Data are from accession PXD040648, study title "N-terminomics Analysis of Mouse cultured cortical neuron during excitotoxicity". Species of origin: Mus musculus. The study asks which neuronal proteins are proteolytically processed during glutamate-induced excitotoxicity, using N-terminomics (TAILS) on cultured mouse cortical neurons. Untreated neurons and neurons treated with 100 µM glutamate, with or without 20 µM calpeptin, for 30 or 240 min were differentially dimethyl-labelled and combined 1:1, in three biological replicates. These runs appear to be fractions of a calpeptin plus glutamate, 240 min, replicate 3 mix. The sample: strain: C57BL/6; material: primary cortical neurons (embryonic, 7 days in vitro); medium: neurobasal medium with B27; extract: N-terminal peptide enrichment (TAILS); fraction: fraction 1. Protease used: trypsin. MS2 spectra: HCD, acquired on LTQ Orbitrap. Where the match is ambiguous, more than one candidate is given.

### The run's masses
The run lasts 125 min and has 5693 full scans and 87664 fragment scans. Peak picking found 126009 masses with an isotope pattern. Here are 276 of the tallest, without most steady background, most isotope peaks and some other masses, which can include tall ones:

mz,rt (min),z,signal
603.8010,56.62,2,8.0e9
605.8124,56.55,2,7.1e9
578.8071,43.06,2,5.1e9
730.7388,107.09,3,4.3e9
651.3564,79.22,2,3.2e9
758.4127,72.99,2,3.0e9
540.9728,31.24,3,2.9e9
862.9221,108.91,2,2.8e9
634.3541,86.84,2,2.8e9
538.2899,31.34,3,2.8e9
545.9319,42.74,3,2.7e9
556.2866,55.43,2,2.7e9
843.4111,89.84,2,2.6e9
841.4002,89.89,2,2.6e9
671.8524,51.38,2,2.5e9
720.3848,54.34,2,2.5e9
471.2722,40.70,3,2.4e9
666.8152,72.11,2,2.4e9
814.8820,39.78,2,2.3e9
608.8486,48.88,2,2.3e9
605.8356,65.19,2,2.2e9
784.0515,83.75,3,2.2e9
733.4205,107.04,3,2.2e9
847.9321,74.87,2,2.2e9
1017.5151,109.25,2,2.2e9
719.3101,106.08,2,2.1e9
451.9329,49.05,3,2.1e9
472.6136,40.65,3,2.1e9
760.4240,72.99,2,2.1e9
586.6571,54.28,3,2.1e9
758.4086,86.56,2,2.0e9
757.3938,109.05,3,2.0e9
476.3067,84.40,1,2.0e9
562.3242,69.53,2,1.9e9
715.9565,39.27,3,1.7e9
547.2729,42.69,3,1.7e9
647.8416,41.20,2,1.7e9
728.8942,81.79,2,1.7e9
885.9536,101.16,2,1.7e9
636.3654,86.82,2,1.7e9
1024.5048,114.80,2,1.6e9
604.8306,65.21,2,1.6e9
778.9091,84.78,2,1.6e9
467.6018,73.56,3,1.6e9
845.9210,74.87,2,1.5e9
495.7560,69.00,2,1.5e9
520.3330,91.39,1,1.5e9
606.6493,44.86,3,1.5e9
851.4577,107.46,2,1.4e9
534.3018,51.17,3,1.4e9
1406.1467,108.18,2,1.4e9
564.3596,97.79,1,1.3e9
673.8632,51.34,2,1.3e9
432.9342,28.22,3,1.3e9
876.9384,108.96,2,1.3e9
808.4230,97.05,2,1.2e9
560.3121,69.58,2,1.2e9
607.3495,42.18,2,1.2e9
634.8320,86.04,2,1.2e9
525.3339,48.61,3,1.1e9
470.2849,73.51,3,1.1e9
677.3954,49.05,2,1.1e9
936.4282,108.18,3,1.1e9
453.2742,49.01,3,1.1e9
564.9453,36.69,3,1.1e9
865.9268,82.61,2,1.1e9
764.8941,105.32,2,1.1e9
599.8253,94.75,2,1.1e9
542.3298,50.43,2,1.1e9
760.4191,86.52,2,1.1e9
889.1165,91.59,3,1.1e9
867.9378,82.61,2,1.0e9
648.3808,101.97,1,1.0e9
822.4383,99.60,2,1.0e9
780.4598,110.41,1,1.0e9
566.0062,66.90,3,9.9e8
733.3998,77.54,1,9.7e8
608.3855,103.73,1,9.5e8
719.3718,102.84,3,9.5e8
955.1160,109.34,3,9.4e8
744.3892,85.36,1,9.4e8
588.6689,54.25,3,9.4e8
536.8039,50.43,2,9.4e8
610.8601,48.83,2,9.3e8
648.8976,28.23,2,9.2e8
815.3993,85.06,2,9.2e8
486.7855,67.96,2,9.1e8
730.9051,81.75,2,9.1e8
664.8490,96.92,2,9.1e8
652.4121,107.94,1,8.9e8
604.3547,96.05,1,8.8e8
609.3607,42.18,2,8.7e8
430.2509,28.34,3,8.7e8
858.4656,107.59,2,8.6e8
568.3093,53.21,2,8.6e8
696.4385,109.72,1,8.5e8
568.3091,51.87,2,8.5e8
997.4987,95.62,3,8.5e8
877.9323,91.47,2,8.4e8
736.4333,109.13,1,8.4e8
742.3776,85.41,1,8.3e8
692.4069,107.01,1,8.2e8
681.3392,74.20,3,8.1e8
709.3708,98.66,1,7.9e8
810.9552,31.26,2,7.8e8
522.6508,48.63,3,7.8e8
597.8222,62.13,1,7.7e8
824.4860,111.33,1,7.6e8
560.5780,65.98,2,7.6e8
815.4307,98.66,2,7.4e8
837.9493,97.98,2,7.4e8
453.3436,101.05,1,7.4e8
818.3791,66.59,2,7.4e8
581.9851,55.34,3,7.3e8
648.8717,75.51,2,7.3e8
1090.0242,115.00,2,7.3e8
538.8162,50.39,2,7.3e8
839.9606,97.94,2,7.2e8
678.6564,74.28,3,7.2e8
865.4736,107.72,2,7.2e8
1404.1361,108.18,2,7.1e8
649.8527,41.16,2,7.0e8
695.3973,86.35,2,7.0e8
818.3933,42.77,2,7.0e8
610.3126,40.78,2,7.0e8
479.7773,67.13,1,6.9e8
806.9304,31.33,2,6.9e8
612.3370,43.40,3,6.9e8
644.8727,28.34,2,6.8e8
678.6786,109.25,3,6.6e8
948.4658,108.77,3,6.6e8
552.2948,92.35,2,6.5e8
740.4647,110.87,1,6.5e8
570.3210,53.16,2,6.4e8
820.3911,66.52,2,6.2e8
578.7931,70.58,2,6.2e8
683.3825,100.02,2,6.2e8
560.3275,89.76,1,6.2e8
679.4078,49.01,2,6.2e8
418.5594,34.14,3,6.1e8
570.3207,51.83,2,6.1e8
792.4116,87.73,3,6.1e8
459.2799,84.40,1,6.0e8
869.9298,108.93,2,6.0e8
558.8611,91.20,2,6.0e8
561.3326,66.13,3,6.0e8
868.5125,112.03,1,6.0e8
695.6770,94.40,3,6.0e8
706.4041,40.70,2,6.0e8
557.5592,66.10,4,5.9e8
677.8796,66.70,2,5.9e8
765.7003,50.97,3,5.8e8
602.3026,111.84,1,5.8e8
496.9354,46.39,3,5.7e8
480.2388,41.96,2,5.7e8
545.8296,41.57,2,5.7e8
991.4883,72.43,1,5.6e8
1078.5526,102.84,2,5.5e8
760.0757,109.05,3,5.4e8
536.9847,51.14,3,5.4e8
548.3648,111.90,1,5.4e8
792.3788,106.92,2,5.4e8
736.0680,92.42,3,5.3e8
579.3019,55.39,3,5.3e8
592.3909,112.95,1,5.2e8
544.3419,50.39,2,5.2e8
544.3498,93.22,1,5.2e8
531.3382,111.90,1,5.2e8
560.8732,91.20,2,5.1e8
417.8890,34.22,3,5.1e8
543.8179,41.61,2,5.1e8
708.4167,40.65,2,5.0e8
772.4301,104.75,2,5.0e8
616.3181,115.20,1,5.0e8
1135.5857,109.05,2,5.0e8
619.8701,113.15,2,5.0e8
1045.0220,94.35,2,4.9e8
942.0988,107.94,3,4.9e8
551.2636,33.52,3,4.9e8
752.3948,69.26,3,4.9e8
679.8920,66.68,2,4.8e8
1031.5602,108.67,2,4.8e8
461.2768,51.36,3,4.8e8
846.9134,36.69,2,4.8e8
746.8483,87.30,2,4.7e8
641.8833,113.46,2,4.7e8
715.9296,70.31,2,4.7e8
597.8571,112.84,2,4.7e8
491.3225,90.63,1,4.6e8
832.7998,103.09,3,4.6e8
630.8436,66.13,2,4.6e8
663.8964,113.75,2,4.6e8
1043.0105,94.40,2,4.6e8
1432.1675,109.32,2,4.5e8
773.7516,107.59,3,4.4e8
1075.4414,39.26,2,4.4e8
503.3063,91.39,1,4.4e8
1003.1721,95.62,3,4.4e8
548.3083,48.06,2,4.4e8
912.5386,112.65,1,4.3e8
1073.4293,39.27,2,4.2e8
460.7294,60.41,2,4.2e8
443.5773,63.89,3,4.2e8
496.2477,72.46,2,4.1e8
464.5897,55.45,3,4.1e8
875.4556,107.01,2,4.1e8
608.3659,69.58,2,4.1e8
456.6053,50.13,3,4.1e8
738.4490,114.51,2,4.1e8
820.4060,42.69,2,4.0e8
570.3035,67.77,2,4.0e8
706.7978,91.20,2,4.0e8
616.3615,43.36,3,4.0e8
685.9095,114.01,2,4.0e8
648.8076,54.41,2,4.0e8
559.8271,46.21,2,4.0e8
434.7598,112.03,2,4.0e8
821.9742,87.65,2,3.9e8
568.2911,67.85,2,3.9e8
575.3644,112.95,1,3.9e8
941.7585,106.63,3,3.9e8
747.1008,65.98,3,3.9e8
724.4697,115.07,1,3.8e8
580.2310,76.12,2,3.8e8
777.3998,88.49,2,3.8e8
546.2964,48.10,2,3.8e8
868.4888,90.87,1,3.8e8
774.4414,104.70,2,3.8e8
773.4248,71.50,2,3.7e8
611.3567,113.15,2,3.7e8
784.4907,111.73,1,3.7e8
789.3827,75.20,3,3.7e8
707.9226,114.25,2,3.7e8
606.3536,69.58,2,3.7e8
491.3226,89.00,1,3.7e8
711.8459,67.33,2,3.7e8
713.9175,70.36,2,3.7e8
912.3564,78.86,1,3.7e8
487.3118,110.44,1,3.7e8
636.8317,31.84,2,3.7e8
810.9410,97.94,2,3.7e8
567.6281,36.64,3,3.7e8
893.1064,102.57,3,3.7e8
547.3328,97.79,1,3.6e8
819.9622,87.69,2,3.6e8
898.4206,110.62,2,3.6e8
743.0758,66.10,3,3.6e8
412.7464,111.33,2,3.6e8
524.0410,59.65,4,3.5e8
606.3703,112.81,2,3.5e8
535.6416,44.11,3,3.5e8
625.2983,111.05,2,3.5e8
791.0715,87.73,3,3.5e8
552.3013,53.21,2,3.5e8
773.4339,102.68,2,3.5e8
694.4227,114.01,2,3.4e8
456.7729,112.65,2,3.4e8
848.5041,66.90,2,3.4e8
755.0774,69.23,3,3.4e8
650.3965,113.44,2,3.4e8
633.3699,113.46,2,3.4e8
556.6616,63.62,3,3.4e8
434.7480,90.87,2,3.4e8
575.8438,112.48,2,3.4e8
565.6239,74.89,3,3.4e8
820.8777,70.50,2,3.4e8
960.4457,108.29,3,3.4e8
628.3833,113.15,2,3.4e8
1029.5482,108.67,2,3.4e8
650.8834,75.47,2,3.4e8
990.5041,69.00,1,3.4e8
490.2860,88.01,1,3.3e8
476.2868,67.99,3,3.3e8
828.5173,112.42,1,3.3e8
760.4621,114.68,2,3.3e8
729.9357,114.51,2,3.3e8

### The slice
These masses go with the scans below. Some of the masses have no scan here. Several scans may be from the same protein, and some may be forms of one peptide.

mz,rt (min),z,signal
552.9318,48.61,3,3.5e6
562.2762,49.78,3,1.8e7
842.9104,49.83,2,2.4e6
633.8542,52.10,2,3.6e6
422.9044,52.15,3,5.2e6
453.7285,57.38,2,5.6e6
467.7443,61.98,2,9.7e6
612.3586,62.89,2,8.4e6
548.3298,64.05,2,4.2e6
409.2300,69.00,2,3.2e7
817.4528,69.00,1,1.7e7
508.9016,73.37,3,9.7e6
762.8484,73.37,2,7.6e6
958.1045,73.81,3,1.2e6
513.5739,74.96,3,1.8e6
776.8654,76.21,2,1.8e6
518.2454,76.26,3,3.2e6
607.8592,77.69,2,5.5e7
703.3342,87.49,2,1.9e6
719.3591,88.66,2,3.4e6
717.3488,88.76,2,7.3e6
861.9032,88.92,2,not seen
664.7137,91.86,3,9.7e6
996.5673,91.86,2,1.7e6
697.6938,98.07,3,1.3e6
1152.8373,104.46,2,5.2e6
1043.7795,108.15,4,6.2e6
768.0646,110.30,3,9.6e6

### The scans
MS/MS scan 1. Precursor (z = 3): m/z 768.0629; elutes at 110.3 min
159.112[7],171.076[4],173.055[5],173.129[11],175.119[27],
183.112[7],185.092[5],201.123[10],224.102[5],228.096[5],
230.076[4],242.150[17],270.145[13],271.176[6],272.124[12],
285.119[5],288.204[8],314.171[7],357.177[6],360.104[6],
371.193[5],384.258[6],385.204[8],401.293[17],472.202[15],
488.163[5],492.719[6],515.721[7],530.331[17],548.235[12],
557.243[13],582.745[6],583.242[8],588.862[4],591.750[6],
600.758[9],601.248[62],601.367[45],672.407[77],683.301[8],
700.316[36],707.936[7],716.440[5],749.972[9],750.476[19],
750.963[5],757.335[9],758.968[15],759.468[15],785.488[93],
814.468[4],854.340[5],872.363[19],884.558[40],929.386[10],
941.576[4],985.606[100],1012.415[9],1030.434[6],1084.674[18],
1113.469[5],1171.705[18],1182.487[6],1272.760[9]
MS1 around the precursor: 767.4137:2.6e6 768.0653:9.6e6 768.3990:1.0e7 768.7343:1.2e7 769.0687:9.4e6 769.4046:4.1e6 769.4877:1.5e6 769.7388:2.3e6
Candidate peptides: no peptide assigned

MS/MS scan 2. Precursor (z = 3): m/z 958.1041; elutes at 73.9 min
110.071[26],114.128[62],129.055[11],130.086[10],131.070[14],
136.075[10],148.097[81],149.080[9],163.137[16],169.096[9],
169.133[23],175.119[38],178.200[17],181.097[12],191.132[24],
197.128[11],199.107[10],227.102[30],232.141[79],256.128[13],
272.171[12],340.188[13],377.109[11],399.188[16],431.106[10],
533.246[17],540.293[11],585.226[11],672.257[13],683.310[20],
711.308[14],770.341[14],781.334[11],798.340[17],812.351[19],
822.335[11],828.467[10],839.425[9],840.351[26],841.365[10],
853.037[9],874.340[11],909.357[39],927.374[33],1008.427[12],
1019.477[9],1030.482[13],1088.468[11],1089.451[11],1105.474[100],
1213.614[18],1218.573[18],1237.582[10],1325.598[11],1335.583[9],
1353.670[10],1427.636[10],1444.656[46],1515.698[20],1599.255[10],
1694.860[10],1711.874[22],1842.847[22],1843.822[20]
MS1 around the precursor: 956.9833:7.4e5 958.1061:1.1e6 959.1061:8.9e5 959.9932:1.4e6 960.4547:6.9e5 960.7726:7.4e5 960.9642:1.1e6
Candidate peptides:
  (me2+4)-ASPASSSSGHEPTEAPELPVSC(cam)EWDGR 0.40
  anything else 0.60
Source protein: RNA polymerase II subunit A C-terminal domain phosphatase (Ctdp1, Q7TSG2), if the peptide is right
Annotated peaks:
m/z 1105.47: y9
m/z 232.14: y2
m/z 1444.66: y12
m/z 909.36: y7
m/z 175.12: y1
m/z 110.07: imm(H)
m/z 191.13: b2
m/z 1842.85: y16
m/z 1515.70: y13
m/z 1218.57: y10
m/z 533.25: y4
m/z 163.14: a2
m/z 399.19: internal PTEA
m/z 1030.48: b11
m/z 256.13: internal SPA
m/z 340.19: internal PEL
m/z 1008.43: y8
m/z 1088.47: y9-NH3
m/z 822.34: y6
m/z 1427.64: y12-NH3

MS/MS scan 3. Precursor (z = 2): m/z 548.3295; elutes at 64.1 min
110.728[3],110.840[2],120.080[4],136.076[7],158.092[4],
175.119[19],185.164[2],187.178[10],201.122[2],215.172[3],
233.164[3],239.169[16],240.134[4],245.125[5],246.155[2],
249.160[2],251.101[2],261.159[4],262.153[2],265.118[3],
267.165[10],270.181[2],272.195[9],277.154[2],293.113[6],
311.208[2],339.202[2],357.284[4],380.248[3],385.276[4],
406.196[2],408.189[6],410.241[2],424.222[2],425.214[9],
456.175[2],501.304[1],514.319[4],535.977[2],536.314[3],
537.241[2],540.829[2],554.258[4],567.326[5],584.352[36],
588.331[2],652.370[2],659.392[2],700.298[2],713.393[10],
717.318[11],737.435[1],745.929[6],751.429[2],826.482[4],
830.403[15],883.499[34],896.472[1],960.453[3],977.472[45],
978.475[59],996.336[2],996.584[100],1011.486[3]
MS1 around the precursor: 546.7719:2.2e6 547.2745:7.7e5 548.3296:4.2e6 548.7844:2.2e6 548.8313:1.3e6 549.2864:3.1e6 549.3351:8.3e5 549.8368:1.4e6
Candidate peptides:
  (me2)-ALGLEPAAVAR 0.90
Source protein: Immunity-related GTPase family Q protein (Irgq, Q8VIM9)
Annotated peaks:
m/z 996.58: y10
m/z 584.35: y6
m/z 883.50: y9
m/z 175.12: y1
m/z 713.39: y7
m/z 567.33: y6-NH3
m/z 826.48: y8
m/z 158.09: y1-NH3
m/z 240.13: internal PAA
m/z 270.18: b3
m/z 339.20: internal PAAV
m/z 185.16: a2
m/z 410.24: internal PAAVA
m/z 751.43: b8
m/z 246.16: y2

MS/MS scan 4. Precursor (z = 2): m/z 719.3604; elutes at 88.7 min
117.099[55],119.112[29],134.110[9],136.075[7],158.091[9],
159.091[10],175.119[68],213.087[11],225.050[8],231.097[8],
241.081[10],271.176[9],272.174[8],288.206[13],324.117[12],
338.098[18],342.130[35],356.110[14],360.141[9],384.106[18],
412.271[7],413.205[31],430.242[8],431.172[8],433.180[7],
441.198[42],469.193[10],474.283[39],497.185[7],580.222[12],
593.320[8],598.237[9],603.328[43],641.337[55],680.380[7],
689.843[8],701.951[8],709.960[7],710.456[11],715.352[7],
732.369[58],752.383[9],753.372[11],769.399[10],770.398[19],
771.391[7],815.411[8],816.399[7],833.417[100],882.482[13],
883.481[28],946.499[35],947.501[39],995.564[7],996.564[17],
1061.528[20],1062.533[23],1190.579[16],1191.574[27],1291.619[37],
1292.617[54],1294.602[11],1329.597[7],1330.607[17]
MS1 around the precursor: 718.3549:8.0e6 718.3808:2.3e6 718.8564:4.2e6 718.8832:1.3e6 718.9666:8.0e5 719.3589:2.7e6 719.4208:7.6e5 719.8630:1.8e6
Candidate peptides:
  (me2+4)-NTEDLTEEWLR 0.90
Source protein: Glia maturation factor beta (Gmfb, Q9CQI3)
Annotated peaks:
m/z 833.42: y6
m/z 175.12: y1
m/z 732.37: y5
m/z 1292.62: y10 isotope
m/z 603.33: y4
m/z 474.28: y3
m/z 947.50: y7 isotope
m/z 1291.62: y10
m/z 342.13: internal TEE-H2O
m/z 946.50: y7
m/z 119.11: a1
m/z 1062.53: y8 isotope
m/z 1061.53: y8
m/z 1190.58: y9
m/z 288.21: y2
m/z 159.09: imm(W)
m/z 271.18: y2-NH3
m/z 158.09: y1-NH3
m/z 360.14: internal TEE
m/z 815.41: y6-H2O

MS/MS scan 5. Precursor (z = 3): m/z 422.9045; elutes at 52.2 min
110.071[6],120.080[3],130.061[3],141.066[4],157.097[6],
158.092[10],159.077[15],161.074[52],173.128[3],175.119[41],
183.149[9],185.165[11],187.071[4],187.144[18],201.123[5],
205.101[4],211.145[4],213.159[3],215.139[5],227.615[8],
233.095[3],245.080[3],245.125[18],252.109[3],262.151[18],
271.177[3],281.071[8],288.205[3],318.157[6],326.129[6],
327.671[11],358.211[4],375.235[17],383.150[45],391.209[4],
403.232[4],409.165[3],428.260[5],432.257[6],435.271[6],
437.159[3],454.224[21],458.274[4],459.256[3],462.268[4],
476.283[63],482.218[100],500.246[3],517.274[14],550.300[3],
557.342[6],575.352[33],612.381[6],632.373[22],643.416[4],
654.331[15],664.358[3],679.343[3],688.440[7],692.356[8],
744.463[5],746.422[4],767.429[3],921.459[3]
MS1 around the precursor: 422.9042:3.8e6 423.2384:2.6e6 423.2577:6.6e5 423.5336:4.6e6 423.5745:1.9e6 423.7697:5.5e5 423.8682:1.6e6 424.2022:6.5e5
Candidate peptides:
  (me2)-C(cam)HGVPLVTISR 0.90
Source protein: Dihydropyrimidinase-related protein 5 (Dpysl5, Q9EQF6) (or a close relative)
Annotated peaks:
m/z 482.22: b4
m/z 476.28: y4
m/z 161.07: a1
m/z 383.15: b3
m/z 175.12: y1
m/z 575.35: y5
m/z 454.22: a4
m/z 245.13: y2-NH3
m/z 262.15: y2
m/z 187.14: internal TI-CO
m/z 375.24: y3
m/z 185.17: internal LV-CO
m/z 158.09: y1-NH3
m/z 183.15: internal PL-CO
m/z 692.36: b6
m/z 688.44: y6
m/z 326.13: b2
m/z 557.34: y5-H2O
m/z 110.07: imm(H)
m/z 157.10: internal GV
m/z 201.12: internal VT
m/z 215.14: internal TI
m/z 458.27: y4-H2O
m/z 211.15: internal PL
m/z 391.21: internal HGVP
m/z 358.21: y3-NH3
m/z 213.16: internal LV
m/z 459.26: y4-NH3
m/z 664.36: a6
m/z 173.13: internal VT-CO

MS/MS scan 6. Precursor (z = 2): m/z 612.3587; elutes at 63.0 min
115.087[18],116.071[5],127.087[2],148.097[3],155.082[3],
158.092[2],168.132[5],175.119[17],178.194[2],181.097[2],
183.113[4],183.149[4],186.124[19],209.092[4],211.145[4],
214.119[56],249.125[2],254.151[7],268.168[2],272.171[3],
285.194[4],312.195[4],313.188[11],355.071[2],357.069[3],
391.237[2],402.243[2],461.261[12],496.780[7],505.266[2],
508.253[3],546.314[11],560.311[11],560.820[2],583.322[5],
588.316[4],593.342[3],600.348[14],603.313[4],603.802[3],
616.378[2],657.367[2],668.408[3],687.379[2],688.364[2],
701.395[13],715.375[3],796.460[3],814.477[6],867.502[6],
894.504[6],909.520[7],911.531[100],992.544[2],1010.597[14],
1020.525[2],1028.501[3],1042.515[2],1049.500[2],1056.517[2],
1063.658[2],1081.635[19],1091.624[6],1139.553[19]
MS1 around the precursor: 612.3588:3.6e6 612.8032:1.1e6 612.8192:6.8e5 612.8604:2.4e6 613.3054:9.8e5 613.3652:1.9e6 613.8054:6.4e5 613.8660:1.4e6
Candidate peptides:
  (me2)-NAVPITPTLNR 0.90
Source protein: Alpha-S2-casein (CSN1S2, P02663, Bos taurus), a common contaminant
Annotated peaks:
m/z 911.53: y8
m/z 214.12: b2
m/z 186.12: a2
m/z 1081.64: y10
m/z 115.09: a1
m/z 175.12: y1
m/z 600.35: y5
m/z 1010.60: y9
m/z 701.40: y6
m/z 313.19: b3
m/z 894.50: y8-NH3
m/z 814.48: y7
m/z 583.32: y5-NH3
m/z 183.15: internal PI-CO
m/z 312.20: internal PIT
m/z 211.15: internal PI
m/z 285.19: a3
m/z 796.46: y7-H2O
m/z 268.17: internal AVP
m/z 402.24: y3
m/z 158.09: y1-NH3

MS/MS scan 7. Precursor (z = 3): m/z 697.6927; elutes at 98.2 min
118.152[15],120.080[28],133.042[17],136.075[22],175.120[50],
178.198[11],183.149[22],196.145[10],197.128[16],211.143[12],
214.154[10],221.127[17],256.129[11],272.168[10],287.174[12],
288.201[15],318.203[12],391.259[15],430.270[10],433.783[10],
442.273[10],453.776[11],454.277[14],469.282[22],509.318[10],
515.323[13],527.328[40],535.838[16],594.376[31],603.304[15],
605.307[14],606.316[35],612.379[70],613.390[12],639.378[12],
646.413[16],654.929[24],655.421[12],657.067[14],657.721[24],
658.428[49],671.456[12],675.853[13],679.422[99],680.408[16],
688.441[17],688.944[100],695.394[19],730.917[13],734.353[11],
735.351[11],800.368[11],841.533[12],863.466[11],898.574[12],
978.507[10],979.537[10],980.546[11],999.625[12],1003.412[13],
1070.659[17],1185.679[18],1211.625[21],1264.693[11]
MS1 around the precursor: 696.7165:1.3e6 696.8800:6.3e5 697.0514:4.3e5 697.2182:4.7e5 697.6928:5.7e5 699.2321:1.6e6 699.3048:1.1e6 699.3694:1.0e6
Candidate peptides:
  QLC(cam)DNAGFDATNILNK(me2)LR 0.85
  anything else 0.15
Source protein: T-complex protein 1 subunit eta (Cct7, P80313)
Annotated peaks:
m/z 175.12: y1
m/z 527.33: y9-NH3++
m/z 120.08: imm(F)
m/z 695.39: y12++
m/z 1185.68: y10
m/z 133.04: imm(C(cam))
m/z 1070.66: y9
m/z 535.84: y9++
m/z 288.20: y2
m/z 730.92: y13++
m/z 1003.41: b9-H2O
m/z 898.57: y7
m/z 999.63: y8
m/z 671.46: y5
m/z 214.15: a2

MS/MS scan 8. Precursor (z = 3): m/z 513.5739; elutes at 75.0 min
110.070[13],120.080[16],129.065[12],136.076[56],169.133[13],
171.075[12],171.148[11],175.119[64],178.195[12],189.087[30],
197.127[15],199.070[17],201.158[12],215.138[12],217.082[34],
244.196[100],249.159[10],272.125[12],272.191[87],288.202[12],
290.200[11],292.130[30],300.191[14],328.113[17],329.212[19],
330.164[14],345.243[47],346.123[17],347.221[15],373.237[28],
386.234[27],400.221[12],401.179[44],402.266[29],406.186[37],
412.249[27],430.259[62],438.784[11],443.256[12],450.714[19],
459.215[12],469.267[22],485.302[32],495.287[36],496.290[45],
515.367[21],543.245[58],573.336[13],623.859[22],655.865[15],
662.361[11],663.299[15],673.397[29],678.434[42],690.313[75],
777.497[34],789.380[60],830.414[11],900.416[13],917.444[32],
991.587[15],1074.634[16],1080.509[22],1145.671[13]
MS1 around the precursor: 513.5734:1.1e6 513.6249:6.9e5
Candidate peptides: none found

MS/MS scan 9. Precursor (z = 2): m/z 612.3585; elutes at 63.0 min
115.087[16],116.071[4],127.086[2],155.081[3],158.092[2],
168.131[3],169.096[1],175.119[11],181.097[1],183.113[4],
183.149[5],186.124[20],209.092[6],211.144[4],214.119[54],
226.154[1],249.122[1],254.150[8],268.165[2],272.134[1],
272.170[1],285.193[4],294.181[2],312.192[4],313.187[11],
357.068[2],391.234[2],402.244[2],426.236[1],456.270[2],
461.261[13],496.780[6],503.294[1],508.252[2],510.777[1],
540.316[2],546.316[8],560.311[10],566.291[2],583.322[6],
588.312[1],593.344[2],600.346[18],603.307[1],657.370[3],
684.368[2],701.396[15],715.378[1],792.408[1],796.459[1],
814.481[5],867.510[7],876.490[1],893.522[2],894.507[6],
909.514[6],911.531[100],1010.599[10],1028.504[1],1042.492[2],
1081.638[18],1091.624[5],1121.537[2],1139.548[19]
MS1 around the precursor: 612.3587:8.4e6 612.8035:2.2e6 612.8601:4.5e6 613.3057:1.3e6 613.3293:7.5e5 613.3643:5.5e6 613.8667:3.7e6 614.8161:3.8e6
Same precursor as scan 6 and at about the same time. The peaks in common include that scan's y1, y3, y5, y6, y7, y8, y9 and y10.
Candidate peptides:
  (me2)-NAVPITPTLNR 0.90
Source protein: Alpha-S2-casein (CSN1S2, P02663, Bos taurus), a common contaminant
Annotated peaks:
m/z 911.53: y8
m/z 214.12: b2
m/z 186.12: a2
m/z 1081.64: y10
m/z 600.35: y5
m/z 115.09: a1
m/z 701.40: y6
m/z 313.19: b3
m/z 175.12: y1
m/z 1010.60: y9
m/z 583.32: y5-NH3
m/z 894.51: y8-NH3
m/z 814.48: y7
m/z 183.15: internal PI-CO
m/z 285.19: a3
m/z 312.19: internal PIT
m/z 211.14: internal PI
m/z 294.18: internal PIT-H2O
m/z 893.52: y8-H2O
m/z 456.27: y8++
m/z 402.24: y3
m/z 684.37: y6-NH3
m/z 268.17: internal AVP
m/z 158.09: y1-NH3
m/z 272.13: y2-NH3
m/z 426.24: internal PTLN
m/z 503.29: y4

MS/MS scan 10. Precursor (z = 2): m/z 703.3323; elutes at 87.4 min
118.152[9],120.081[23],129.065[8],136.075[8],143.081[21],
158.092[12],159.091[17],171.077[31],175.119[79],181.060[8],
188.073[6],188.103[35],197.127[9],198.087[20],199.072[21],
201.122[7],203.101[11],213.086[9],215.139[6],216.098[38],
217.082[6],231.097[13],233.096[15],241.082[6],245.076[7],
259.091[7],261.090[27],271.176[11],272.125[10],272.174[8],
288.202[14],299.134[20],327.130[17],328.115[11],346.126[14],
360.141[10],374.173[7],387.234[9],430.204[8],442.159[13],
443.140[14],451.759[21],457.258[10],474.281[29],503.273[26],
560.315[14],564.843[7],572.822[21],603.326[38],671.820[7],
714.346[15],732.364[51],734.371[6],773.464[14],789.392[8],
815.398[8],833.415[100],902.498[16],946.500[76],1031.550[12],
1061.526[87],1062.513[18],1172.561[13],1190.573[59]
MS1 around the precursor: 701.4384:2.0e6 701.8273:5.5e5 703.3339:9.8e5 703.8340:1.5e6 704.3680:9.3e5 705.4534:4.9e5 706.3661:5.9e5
Relative to scan 4, the neutral mass is about 32.06 Da lighter. Shared peaks include scan 4's y2, y3, y4, y5, y6, y7, y8 and y9.
Candidate peptides:
  NTEDLTEEWLR 0.99
Source protein: Glia maturation factor beta (Gmfb, Q9CQI3)
Annotated peaks:
m/z 833.42: y6
m/z 1061.53: y8
m/z 175.12: y1
m/z 946.50: y7
m/z 1190.57: y9
m/z 732.36: y5
m/z 603.33: y4
m/z 216.10: b2
m/z 188.10: a2
m/z 474.28: y3
m/z 199.07: b2-NH3
m/z 198.09: b2-H2O
m/z 159.09: imm(W)
m/z 327.13: b3-H2O
m/z 443.14: b4-NH3
m/z 346.13: internal TED
m/z 288.20: y2
m/z 1172.56: y9-H2O
m/z 442.16: b4-H2O
m/z 231.10: internal TE
m/z 158.09: y1-NH3
m/z 271.18: y2-NH3
m/z 328.12: b3-NH3
m/z 203.10: internal TE-CO
m/z 457.26: y3-NH3
m/z 360.14: internal TEE
m/z 197.13: internal LT-H2O
m/z 213.09: internal TE-H2O
m/z 815.40: y6-H2O
m/z 259.09: internal EE
m/z 245.08: internal ED
m/z 215.14: internal LT
m/z 241.08: internal EE-H2O
m/z 217.08: internal ED-CO

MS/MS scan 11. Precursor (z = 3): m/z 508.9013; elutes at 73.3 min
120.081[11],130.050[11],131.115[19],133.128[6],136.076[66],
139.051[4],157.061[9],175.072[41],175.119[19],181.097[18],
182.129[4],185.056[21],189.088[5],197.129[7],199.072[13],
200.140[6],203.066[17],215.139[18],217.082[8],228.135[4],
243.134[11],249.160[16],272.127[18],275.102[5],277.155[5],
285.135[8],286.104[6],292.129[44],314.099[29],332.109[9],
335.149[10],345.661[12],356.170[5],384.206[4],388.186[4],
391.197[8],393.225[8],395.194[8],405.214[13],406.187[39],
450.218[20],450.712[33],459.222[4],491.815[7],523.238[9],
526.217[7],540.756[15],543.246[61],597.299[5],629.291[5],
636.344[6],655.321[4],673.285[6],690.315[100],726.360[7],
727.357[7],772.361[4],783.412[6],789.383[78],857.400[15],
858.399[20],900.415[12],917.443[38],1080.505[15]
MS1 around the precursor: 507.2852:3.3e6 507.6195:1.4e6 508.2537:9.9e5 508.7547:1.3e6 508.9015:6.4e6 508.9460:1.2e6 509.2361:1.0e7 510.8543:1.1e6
Candidate peptides:
  DSELYQVFHAC(cam)R 0.99
Source protein: Dihydropyrimidinase-related protein 5 (Dpysl5, Q9EQF6)
Annotated peaks:
m/z 690.32: y5
m/z 789.38: y6
m/z 136.08: imm(Y)
m/z 543.25: y4
m/z 292.13: internal YQ
m/z 175.07: a2
m/z 406.19: y3
m/z 917.44: y7
m/z 450.71: y7-NH3++
m/z 314.10: b3-H2O
m/z 185.06: b2-H2O
m/z 175.12: y1
m/z 215.14: internal EL-CO
m/z 272.13: y4++
m/z 203.07: b2
m/z 249.16: internal LY-CO
m/z 540.76: y8++
m/z 1080.51: y8
m/z 405.21: internal LYQ
m/z 199.07: internal SE-H2O
m/z 900.42: y7-NH3
m/z 345.66: y5++
m/z 120.08: imm(F)
m/z 243.13: internal EL
m/z 335.15: y2
m/z 332.11: b3
m/z 391.20: internal YQV
m/z 395.19: y6++
m/z 217.08: internal SE
m/z 285.14: internal FH
m/z 526.22: y4-NH3
m/z 673.29: y5-NH3
m/z 200.14: internal QV-CO
m/z 356.17: internal FHA
m/z 189.09: internal SE-CO
m/z 277.16: internal LY
m/z 597.30: y9++
m/z 384.21: internal VFH
m/z 459.22: y7++
m/z 228.14: internal QV
m/z 772.36: y6-NH3

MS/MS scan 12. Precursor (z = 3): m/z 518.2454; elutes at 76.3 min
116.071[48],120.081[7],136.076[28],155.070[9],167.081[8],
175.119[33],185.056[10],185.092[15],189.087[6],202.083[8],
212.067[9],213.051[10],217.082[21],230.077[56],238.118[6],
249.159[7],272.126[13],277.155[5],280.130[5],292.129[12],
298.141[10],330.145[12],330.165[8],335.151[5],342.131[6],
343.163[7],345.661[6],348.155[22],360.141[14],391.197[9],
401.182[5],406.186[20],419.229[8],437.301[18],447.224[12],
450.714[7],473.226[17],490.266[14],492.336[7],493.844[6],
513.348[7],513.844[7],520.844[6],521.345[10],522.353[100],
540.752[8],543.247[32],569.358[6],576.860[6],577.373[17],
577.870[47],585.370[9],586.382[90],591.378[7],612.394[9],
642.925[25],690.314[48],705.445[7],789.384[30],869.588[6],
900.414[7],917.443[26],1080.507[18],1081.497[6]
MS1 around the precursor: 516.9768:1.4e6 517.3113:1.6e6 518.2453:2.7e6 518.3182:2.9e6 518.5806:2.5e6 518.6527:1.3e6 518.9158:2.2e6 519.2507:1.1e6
Candidate peptides: no peptide assigned

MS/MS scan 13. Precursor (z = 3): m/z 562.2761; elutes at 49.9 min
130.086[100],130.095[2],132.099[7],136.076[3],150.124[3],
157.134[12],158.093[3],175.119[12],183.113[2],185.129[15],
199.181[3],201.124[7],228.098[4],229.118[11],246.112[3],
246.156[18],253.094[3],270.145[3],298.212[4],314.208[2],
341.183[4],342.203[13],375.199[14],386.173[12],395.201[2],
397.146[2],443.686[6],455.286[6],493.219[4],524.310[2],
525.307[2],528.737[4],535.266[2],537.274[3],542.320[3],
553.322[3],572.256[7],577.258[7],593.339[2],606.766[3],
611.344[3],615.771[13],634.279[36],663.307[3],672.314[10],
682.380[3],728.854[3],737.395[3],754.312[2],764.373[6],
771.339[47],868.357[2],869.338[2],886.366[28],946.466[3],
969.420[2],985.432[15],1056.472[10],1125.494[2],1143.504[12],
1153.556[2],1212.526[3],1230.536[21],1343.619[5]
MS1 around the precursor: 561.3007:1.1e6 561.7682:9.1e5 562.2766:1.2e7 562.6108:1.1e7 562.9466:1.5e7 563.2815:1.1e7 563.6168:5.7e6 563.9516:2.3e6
Candidate peptides:
  (me2)-EALLSSAVDHGSDEAR 0.90
Source protein: T-complex protein 1 subunit beta (Cct2, P80314)
Annotated peaks:
m/z 130.09: a1
m/z 771.34: y7
m/z 634.28: y6
m/z 886.37: y8
m/z 1230.54: y12
m/z 246.16: y2
m/z 985.43: y9
m/z 185.13: internal AL
m/z 375.20: y3
m/z 342.20: b3
m/z 615.77: y12++
m/z 157.13: internal AL-CO
m/z 1143.50: y11
m/z 386.17: y7++
m/z 175.12: y1
m/z 229.12: b2
m/z 672.31: y13++
m/z 1056.47: y10
m/z 201.12: a2
m/z 572.26: y11++
m/z 577.26: y5
m/z 764.37: y15++
m/z 443.69: y8++
m/z 455.29: b4
m/z 1343.62: y13
m/z 528.74: y10++
m/z 298.21: internal ALL
m/z 493.22: y9++
m/z 682.38: b7-H2O
m/z 253.09: internal DH
m/z 728.85: y14++
m/z 611.34: b6-H2O
m/z 663.31: y13-H2O++
m/z 1212.53: y12-H2O
m/z 606.77: y12-H2O++
m/z 542.32: b5
m/z 158.09: y1-NH3
m/z 314.21: a3
m/z 868.36: y8-H2O
m/z 397.15: internal DHGS
m/z 754.31: y7-NH3
m/z 524.31: b5-H2O
m/z 869.34: y8-NH3
m/z 1125.49: y11-H2O

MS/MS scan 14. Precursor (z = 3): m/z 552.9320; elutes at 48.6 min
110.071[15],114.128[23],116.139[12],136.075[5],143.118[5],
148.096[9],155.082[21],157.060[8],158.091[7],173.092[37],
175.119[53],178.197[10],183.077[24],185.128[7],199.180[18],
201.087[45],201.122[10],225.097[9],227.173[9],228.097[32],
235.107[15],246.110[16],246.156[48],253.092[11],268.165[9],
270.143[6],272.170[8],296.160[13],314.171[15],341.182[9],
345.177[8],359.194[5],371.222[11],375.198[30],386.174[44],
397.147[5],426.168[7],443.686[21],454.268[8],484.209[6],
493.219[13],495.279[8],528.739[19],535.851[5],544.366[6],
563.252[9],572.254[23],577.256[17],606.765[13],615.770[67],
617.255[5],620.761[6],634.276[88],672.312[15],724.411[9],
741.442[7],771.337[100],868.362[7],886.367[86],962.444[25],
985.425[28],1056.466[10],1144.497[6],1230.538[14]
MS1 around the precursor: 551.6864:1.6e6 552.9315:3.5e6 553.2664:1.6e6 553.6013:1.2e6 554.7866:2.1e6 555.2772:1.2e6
Compared with scan 13, this peptide measures about 28.03 Da lighter. The peaks in common include scan 13's y9, y9++, y10, y10++, y11++, y12, y12++ and y13++. Moved by the same mass: scan 13's b2 to 201.09, b3 to 314.17.
Candidate peptides:
  EALLSSAVDHGSDEAR 0.99
Source protein: T-complex protein 1 subunit beta (Cct2, P80314)
Annotated peaks:
m/z 771.34: y7
m/z 634.28: y6
m/z 886.37: y8
m/z 615.77: y12++
m/z 175.12: y1
m/z 246.16: y2
m/z 201.09: b2
m/z 386.17: y7++
m/z 173.09: a2
m/z 228.10: internal SSA-H2O
m/z 375.20: y3
m/z 985.43: y9
m/z 183.08: b2-H2O
m/z 572.25: y11++
m/z 443.69: y8++
m/z 528.74: y10++
m/z 199.18: internal LL-CO
m/z 577.26: y5
m/z 246.11: internal SSA
m/z 672.31: y13++
m/z 110.07: imm(H)
m/z 314.17: b3
m/z 1230.54: y12
m/z 606.77: y12-H2O++
m/z 493.22: y9++
m/z 296.16: b3-H2O
m/z 253.09: internal DH
m/z 1056.47: y10
m/z 201.12: internal LS
m/z 225.10: internal DH-CO
m/z 227.17: internal LL
m/z 563.25: y11-H2O++
m/z 345.18: internal SSAV
m/z 868.36: y8-H2O
m/z 185.13: internal AL
m/z 158.09: y1-NH3
m/z 484.21: y9-H2O++
m/z 397.15: internal DHGS
m/z 617.26: y6-NH3
m/z 359.19: internal LSSA

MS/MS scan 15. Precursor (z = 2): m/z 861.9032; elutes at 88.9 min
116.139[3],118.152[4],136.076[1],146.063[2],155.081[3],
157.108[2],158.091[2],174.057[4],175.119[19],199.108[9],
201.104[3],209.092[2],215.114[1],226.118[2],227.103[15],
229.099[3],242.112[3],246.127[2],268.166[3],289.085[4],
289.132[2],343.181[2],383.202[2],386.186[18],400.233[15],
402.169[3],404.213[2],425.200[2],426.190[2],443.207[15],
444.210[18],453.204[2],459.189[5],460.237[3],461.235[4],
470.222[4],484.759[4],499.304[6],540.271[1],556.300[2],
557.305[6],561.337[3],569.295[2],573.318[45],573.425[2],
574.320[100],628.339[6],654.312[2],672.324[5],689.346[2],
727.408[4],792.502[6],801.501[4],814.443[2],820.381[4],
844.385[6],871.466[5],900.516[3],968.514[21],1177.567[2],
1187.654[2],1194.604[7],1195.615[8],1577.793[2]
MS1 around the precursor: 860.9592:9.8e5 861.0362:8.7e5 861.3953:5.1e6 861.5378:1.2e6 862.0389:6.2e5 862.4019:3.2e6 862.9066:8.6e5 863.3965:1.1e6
Candidate peptides:
  (ac)-MEPEPEPGSVEVPAGR 0.99
Source protein: tRNA-splicing endonuclease subunit Sen54 (Tsen54, Q8C2A2)
Annotated peaks:
m/z 968.51: y10
m/z 175.12: y1
m/z 400.23: y4
m/z 1195.62: y12 isotope
m/z 1194.60: y12
m/z 499.30: y5
m/z 628.34: y6
m/z 871.47: y9
m/z 727.41: y7
m/z 484.76: y10++
m/z 470.22: internal PGSVE
m/z 174.06: b1
m/z 268.17: internal VPA
m/z 242.11: internal PGS
m/z 383.20: y4-NH3
m/z 814.44: y8
m/z 226.12: internal PAG
m/z 157.11: y1-H2O
m/z 158.09: y1-NH3
m/z 146.06: a1
m/z 569.30: internal PGSVEV
m/z 1177.57: y12-NH3
m/z 540.27: y11-H2O++
m/z 215.11: y2-NH3

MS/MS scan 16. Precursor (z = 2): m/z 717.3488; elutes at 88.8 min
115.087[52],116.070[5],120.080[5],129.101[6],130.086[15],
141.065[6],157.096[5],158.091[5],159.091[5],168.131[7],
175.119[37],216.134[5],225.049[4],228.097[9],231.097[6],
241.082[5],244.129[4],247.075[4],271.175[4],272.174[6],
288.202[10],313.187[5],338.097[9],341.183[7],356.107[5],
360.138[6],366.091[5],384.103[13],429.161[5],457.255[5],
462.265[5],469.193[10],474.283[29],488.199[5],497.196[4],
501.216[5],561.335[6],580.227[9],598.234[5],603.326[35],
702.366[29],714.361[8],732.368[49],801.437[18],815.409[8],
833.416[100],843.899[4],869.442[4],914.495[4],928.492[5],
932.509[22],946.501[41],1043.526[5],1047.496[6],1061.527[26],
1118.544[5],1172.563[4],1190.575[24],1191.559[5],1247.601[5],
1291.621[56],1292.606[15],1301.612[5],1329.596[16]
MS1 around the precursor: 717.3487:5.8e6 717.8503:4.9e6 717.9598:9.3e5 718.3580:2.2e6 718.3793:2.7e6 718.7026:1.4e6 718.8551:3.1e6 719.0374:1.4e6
Against scan 10, the neutral mass is about 28.03 Da heavier. Recurring here: that scan's y2, y3, y4, y5, y6, y7, y8 and y9. Moved by the same mass: scan 10's b2 to 244.13.
Candidate peptides:
  (me2)-NTEDLTEEWLR 0.90
Source protein: Glia maturation factor beta (Gmfb, Q9CQI3)
Annotated peaks:
m/z 833.42: y6
m/z 1291.62: y10
m/z 115.09: a1
m/z 732.37: y5
m/z 946.50: y7
m/z 175.12: y1
m/z 603.33: y4
m/z 474.28: y3
m/z 1061.53: y8
m/z 1190.58: y9
m/z 288.20: y2
m/z 714.36: y5-H2O
m/z 815.41: y6-H2O
m/z 360.14: internal TEE
m/z 231.10: internal TE
m/z 216.13: a2
m/z 159.09: imm(W)
m/z 488.20: b4
m/z 1043.53: y8-H2O
m/z 457.26: y3-NH3
m/z 928.49: y7-H2O
m/z 158.09: y1-NH3
m/z 244.13: b2
m/z 1172.56: y9-H2O
m/z 271.18: y2-NH3

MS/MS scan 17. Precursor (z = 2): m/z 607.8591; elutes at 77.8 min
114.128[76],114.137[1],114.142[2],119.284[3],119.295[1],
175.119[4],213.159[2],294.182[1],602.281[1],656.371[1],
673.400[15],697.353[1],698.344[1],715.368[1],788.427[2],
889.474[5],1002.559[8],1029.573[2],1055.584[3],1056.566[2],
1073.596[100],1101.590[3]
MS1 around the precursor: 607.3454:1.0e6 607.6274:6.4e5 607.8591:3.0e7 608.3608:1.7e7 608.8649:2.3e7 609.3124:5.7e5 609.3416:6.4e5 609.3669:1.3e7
Candidate peptides:
  (me2)-IALTDNSLIAR 0.90
Source protein: Large ribosomal subunit protein uL30 (Rpl7, P14148)
Annotated peaks:
m/z 1073.60: y10
m/z 114.13: a1
m/z 673.40: y6
m/z 1002.56: y9
m/z 889.47: y8
m/z 175.12: y1
m/z 1055.58: y10-H2O
m/z 1056.57: y10-NH3
m/z 788.43: y7
m/z 213.16: b2

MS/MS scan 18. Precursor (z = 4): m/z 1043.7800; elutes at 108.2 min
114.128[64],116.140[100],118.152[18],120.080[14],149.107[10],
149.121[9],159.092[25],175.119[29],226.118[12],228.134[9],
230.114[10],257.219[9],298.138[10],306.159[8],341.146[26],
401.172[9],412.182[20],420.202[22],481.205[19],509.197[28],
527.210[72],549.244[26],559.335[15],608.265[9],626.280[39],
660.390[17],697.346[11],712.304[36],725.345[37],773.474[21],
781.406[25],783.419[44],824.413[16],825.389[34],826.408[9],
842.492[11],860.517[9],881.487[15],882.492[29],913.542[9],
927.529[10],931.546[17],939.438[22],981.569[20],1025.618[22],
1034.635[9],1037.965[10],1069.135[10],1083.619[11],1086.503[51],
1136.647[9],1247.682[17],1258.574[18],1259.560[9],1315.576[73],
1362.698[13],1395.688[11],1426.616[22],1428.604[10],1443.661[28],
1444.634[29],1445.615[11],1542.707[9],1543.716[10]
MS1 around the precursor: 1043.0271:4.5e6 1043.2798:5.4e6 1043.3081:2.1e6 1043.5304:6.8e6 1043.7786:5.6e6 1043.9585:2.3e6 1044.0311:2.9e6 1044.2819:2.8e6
Candidate peptides:
  (me2+4)-IIPGADADVVVWDPEATK(me2+4)TISASTQVQGGDFNLYENMR 0.40
  anything else 0.60
Source protein: Dihydropyrimidinase-related protein 5 (Dpysl5, Q9EQF6), if the peptide is right
Annotated peaks:
m/z 1315.58: y11
m/z 527.21: internal PGADAD
m/z 1086.50: y8
m/z 712.30: y5
m/z 825.39: y6
m/z 175.12: y1
m/z 341.15: internal PGAD
m/z 549.24: y4
m/z 159.09: imm(W)
m/z 420.20: y3
m/z 939.44: y7
m/z 1426.62: y12-NH3
m/z 412.18: internal PGADA
m/z 118.15: a1
m/z 660.39: internal PEATK(me2+4)T
m/z 559.34: internal PEATK(me2+4)
m/z 120.08: imm(F)
m/z 226.12: internal PGA
m/z 1543.72: y13 isotope
m/z 298.14: internal PEA
m/z 1542.71: y13
m/z 306.16: y2

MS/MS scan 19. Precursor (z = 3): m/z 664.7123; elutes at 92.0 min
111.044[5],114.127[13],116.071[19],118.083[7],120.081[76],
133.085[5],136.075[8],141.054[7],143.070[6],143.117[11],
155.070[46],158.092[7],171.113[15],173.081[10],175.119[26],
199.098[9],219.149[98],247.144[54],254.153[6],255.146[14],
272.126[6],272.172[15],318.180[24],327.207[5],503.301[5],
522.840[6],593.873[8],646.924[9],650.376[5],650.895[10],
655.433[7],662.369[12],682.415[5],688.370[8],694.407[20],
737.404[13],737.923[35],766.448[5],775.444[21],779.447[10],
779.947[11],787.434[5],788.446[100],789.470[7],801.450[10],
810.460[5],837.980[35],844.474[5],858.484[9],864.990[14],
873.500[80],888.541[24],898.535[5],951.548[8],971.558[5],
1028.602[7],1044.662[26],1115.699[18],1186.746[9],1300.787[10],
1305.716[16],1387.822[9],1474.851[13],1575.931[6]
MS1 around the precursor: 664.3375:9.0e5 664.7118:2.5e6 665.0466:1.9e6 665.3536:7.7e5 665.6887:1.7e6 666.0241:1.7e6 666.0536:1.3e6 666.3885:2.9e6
Candidate peptides:
  FVAVTSSNAAK(me2)ILNLYPR 0.90
Source protein: Dihydropyrimidinase-related protein 5 (Dpysl5, Q9EQF6)
Annotated peaks:
m/z 788.45: y14++
m/z 219.15: a2
m/z 873.50: y16++
m/z 120.08: imm(F)
m/z 247.14: b2
m/z 737.92: y13++
m/z 837.98: y15++
m/z 1044.66: y8
m/z 175.12: y1
m/z 888.54: y7
m/z 318.18: b3
m/z 775.44: y6
m/z 694.41: y12++
m/z 1115.70: y9
m/z 272.17: y2
m/z 171.11: internal VA
m/z 255.15: y2-NH3
m/z 864.99: y16-NH3++
m/z 1474.85: y13
m/z 662.37: y5
m/z 143.12: internal VA-CO
m/z 779.95: y14-NH3++
m/z 1300.79: y11
m/z 650.90: y11++
m/z 779.45: b15++
m/z 1387.82: y12
m/z 1186.75: y10
m/z 593.87: y10++
m/z 136.08: imm(Y)
m/z 158.09: y1-NH3
m/z 522.84: y8++

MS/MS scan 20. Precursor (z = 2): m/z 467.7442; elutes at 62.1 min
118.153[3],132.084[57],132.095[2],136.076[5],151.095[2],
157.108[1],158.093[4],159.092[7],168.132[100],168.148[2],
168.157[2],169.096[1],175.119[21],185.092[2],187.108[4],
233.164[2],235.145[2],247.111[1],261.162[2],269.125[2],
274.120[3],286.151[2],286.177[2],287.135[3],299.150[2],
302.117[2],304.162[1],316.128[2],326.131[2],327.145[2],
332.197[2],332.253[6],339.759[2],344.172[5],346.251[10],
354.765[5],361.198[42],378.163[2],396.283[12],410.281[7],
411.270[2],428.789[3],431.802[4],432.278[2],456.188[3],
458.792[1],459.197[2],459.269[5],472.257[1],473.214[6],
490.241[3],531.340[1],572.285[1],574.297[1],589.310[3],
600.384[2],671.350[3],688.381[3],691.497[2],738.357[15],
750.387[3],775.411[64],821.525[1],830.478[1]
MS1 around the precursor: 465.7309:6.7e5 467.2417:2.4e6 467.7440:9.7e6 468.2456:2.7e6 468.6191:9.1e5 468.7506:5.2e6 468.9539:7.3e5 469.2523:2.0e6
Candidate peptides:
  (me2)-MSVVWER 0.90
Source protein: Dihydropyrimidinase-related protein 5 (Dpysl5, Q9EQF6)
Annotated peaks:
m/z 775.41: y6
m/z 132.08: a1
m/z 175.12: y1
m/z 159.09: imm(W)
m/z 473.21: y3-NH3
m/z 158.09: y1-NH3
m/z 688.38: y5
m/z 490.24: y3
m/z 589.31: y4
m/z 287.14: y2-NH3
m/z 671.35: y5-NH3
m/z 286.18: internal SVV
m/z 286.15: y2-H2O
m/z 572.29: y4-NH3
m/z 247.11: b2
m/z 157.11: y1-H2O
m/z 472.26: internal SVVW
m/z 304.16: y2

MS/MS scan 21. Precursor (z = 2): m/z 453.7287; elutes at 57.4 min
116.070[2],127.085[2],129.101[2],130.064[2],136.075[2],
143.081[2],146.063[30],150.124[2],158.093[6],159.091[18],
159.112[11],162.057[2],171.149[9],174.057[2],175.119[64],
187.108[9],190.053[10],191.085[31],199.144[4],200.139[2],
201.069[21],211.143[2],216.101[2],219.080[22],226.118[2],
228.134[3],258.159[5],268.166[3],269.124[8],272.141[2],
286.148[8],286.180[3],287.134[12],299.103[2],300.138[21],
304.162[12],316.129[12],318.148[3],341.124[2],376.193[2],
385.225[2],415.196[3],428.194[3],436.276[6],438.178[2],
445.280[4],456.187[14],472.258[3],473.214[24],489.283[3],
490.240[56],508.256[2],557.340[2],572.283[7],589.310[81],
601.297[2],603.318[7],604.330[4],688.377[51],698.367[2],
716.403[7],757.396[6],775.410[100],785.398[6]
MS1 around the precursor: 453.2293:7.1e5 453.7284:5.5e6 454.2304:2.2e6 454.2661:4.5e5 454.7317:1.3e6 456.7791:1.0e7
Against scan 20, the neutral mass is about 28.03 Da lighter. Recurring here: scan 20's y1, y2, y3, y4, y5 and y6. Shifted by that mass: that scan's b2 to 219.08.
Candidate peptides:
  MSVVWER 0.99
Source protein: Dihydropyrimidinase-related protein 5 (Dpysl5, Q9EQF6)
Annotated peaks:
m/z 775.41: y6
m/z 589.31: y4
m/z 175.12: y1
m/z 490.24: y3
m/z 688.38: y5
m/z 191.09: a2
m/z 473.21: y3-NH3
m/z 219.08: b2
m/z 201.07: b2-H2O
m/z 300.14: b3-H2O
m/z 159.09: imm(W)
m/z 287.13: y2-NH3
m/z 304.16: y2
m/z 316.13: internal WE
m/z 159.11: internal SV-CO
m/z 171.15: internal VV-CO
m/z 187.11: internal SV
m/z 286.15: y2-H2O
m/z 572.28: y4-NH3
m/z 757.40: y6-H2O
m/z 158.09: y1-NH3
m/z 199.14: internal VV
m/z 318.15: b3
m/z 472.26: internal SVVW
m/z 415.20: internal VWE
m/z 385.23: internal VVW

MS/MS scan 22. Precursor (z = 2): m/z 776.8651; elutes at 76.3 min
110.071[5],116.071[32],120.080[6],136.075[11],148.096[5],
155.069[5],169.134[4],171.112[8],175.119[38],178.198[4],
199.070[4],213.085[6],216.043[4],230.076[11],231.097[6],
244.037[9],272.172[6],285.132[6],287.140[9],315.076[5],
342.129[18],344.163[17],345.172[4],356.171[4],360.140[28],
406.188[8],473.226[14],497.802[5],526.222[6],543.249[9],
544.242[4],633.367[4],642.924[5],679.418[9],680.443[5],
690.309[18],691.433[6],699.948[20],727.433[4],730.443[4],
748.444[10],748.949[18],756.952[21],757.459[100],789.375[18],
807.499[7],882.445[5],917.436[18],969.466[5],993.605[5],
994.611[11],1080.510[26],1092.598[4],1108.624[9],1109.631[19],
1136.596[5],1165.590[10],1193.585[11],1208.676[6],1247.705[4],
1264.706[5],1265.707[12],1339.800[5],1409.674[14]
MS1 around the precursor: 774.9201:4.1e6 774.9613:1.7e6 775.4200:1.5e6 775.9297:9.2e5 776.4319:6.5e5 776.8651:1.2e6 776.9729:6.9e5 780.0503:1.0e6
Compared with scan 11, the neutral mass is about 28.03 Da heavier. Recurring here: that scan's y1, y3, y4, y5, y6, y7 and y8. Shifted by that mass: scan 11's b2 to 231.10, b3 to 360.14.
Candidate peptides:
  (me2)-DSELYQVFHAC(cam)R 0.90
Source protein: Dihydropyrimidinase-related protein 5 (Dpysl5, Q9EQF6)
Annotated peaks:
m/z 175.12: y1
m/z 116.07: a1
m/z 360.14: b3
m/z 1080.51: y8
m/z 917.44: y7
m/z 789.38: y6
m/z 690.31: y5
m/z 342.13: b3-H2O
m/z 473.23: b4
m/z 1409.67: y11
m/z 1193.59: y9
m/z 136.08: imm(Y)
m/z 543.25: y4
m/z 406.19: y3
m/z 231.10: b2
m/z 213.09: b2-H2O
m/z 526.22: y4-NH3
m/z 285.13: internal FH
m/z 120.08: imm(F)
m/z 110.07: imm(H)
m/z 356.17: internal FHA

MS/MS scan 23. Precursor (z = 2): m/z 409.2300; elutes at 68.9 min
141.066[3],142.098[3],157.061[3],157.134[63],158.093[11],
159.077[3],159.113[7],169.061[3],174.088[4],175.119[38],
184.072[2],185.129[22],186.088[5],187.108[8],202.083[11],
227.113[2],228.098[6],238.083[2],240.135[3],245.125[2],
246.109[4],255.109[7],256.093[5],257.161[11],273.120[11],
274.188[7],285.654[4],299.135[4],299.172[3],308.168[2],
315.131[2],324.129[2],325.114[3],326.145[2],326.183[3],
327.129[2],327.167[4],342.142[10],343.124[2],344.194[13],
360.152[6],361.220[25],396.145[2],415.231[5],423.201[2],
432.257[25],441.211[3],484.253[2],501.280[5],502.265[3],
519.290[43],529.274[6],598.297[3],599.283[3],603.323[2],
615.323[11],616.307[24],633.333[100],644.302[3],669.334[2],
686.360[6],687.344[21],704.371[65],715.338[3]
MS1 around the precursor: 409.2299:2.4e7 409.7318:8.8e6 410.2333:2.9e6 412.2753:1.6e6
Candidate peptides:
  LANSASVR 0.99
Source protein: Dihydropyrimidinase-related protein 5 (Dpysl5, Q9EQF6)
Annotated peaks:
m/z 633.33: y6
m/z 704.37: y7
m/z 157.13: a2
m/z 519.29: y5
m/z 175.12: y1
m/z 361.22: y3
m/z 432.26: y4
m/z 616.31: y6-NH3
m/z 185.13: b2
m/z 687.34: y7-NH3
m/z 344.19: y3-NH3
m/z 257.16: y2-NH3
m/z 202.08: internal NS
m/z 273.12: internal ANS
m/z 615.32: y6-H2O
m/z 158.09: y1-NH3
m/z 187.11: internal SV
m/z 159.11: internal SV-CO
m/z 255.11: internal ANS-H2O
m/z 274.19: y2
m/z 228.10: internal SAS-H2O
m/z 686.36: y7-H2O
m/z 360.15: internal NSAS
m/z 186.09: internal AN
m/z 415.23: y4-NH3
m/z 501.28: y5-H2O
m/z 174.09: internal NS-CO
m/z 246.11: internal SAS
m/z 159.08: internal SA
m/z 502.27: y5-NH3
m/z 299.17: b3
m/z 141.07: internal SA-H2O
m/z 184.07: internal NS-H2O
m/z 308.17: y6-H2O++

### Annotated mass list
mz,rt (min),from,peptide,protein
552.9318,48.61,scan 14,EALLSSAVDHGSDEAR,Cct2
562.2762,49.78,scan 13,(me2)-EALLSSAVDHGSDEAR,Cct2
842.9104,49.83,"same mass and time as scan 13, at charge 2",(me2)-EALLSSAVDHGSDEAR,Cct2
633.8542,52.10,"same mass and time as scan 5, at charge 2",(me2)-C(cam)HGVPLVTISR,Dpysl5 (or a close relative)
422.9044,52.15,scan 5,(me2)-C(cam)HGVPLVTISR,Dpysl5 (or a close relative)
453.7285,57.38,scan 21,MSVVWER,Dpysl5
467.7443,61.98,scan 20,(me2)-MSVVWER,Dpysl5
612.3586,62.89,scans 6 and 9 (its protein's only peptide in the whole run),(me2)-NAVPITPTLNR,"CSN1S2 of Bos taurus, a contaminant (rests on one peptide)"
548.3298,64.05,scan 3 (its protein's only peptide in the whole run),(me2)-ALGLEPAAVAR,Irgq (rests on one peptide)
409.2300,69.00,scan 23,LANSASVR,Dpysl5
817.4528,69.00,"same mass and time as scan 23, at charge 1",LANSASVR,Dpysl5
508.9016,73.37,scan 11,DSELYQVFHAC(cam)R,Dpysl5
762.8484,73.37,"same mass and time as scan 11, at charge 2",DSELYQVFHAC(cam)R,Dpysl5
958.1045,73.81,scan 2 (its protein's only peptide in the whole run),(me2+4)-ASPASSSSGHEPTEAPELPVSC(cam)EWDGR (only a guess),"Ctdp1, if the peptide is right (rests on one peptide)"
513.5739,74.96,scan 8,unknown,-
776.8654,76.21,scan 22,(me2)-DSELYQVFHAC(cam)R,Dpysl5
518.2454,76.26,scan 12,unknown,-
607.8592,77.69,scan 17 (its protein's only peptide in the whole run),(me2)-IALTDNSLIAR,Rpl7 (rests on one peptide)
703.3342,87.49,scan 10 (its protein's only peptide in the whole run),NTEDLTEEWLR,Gmfb (rests on one peptide)
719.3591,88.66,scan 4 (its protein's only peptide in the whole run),(me2+4)-NTEDLTEEWLR,Gmfb (rests on one peptide)
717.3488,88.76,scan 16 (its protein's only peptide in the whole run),(me2)-NTEDLTEEWLR,Gmfb (rests on one peptide)
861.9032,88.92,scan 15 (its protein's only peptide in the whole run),(ac)-MEPEPEPGSVEVPAGR,Tsen54 (rests on one peptide)
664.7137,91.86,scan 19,FVAVTSSNAAK(me2)ILNLYPR,Dpysl5
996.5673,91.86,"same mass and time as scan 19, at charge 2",FVAVTSSNAAK(me2)ILNLYPR,Dpysl5
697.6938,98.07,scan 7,QLC(cam)DNAGFDATNILNK(me2)LR,Cct7
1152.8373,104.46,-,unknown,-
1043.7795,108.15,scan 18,(me2+4)-IIPGADADVVVWDPEATK(me2+4)TISASTQVQGGDFNLYENMR (only a guess),"Dpysl5, if the peptide is right"
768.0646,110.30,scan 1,unknown,-

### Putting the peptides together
- Scans 5, 11, 19, 20, 21, 22 and 23: 5 peptides of Dihydropyrimidinase-related protein 5 (Dpysl5, Q9EQF6). These scans cover residues 2-9, 171-182, 355-361, 373-390 and 432-442 of its 564 residues. 1 of the peptides could also come from a close relative. Scan 18 may belong here too.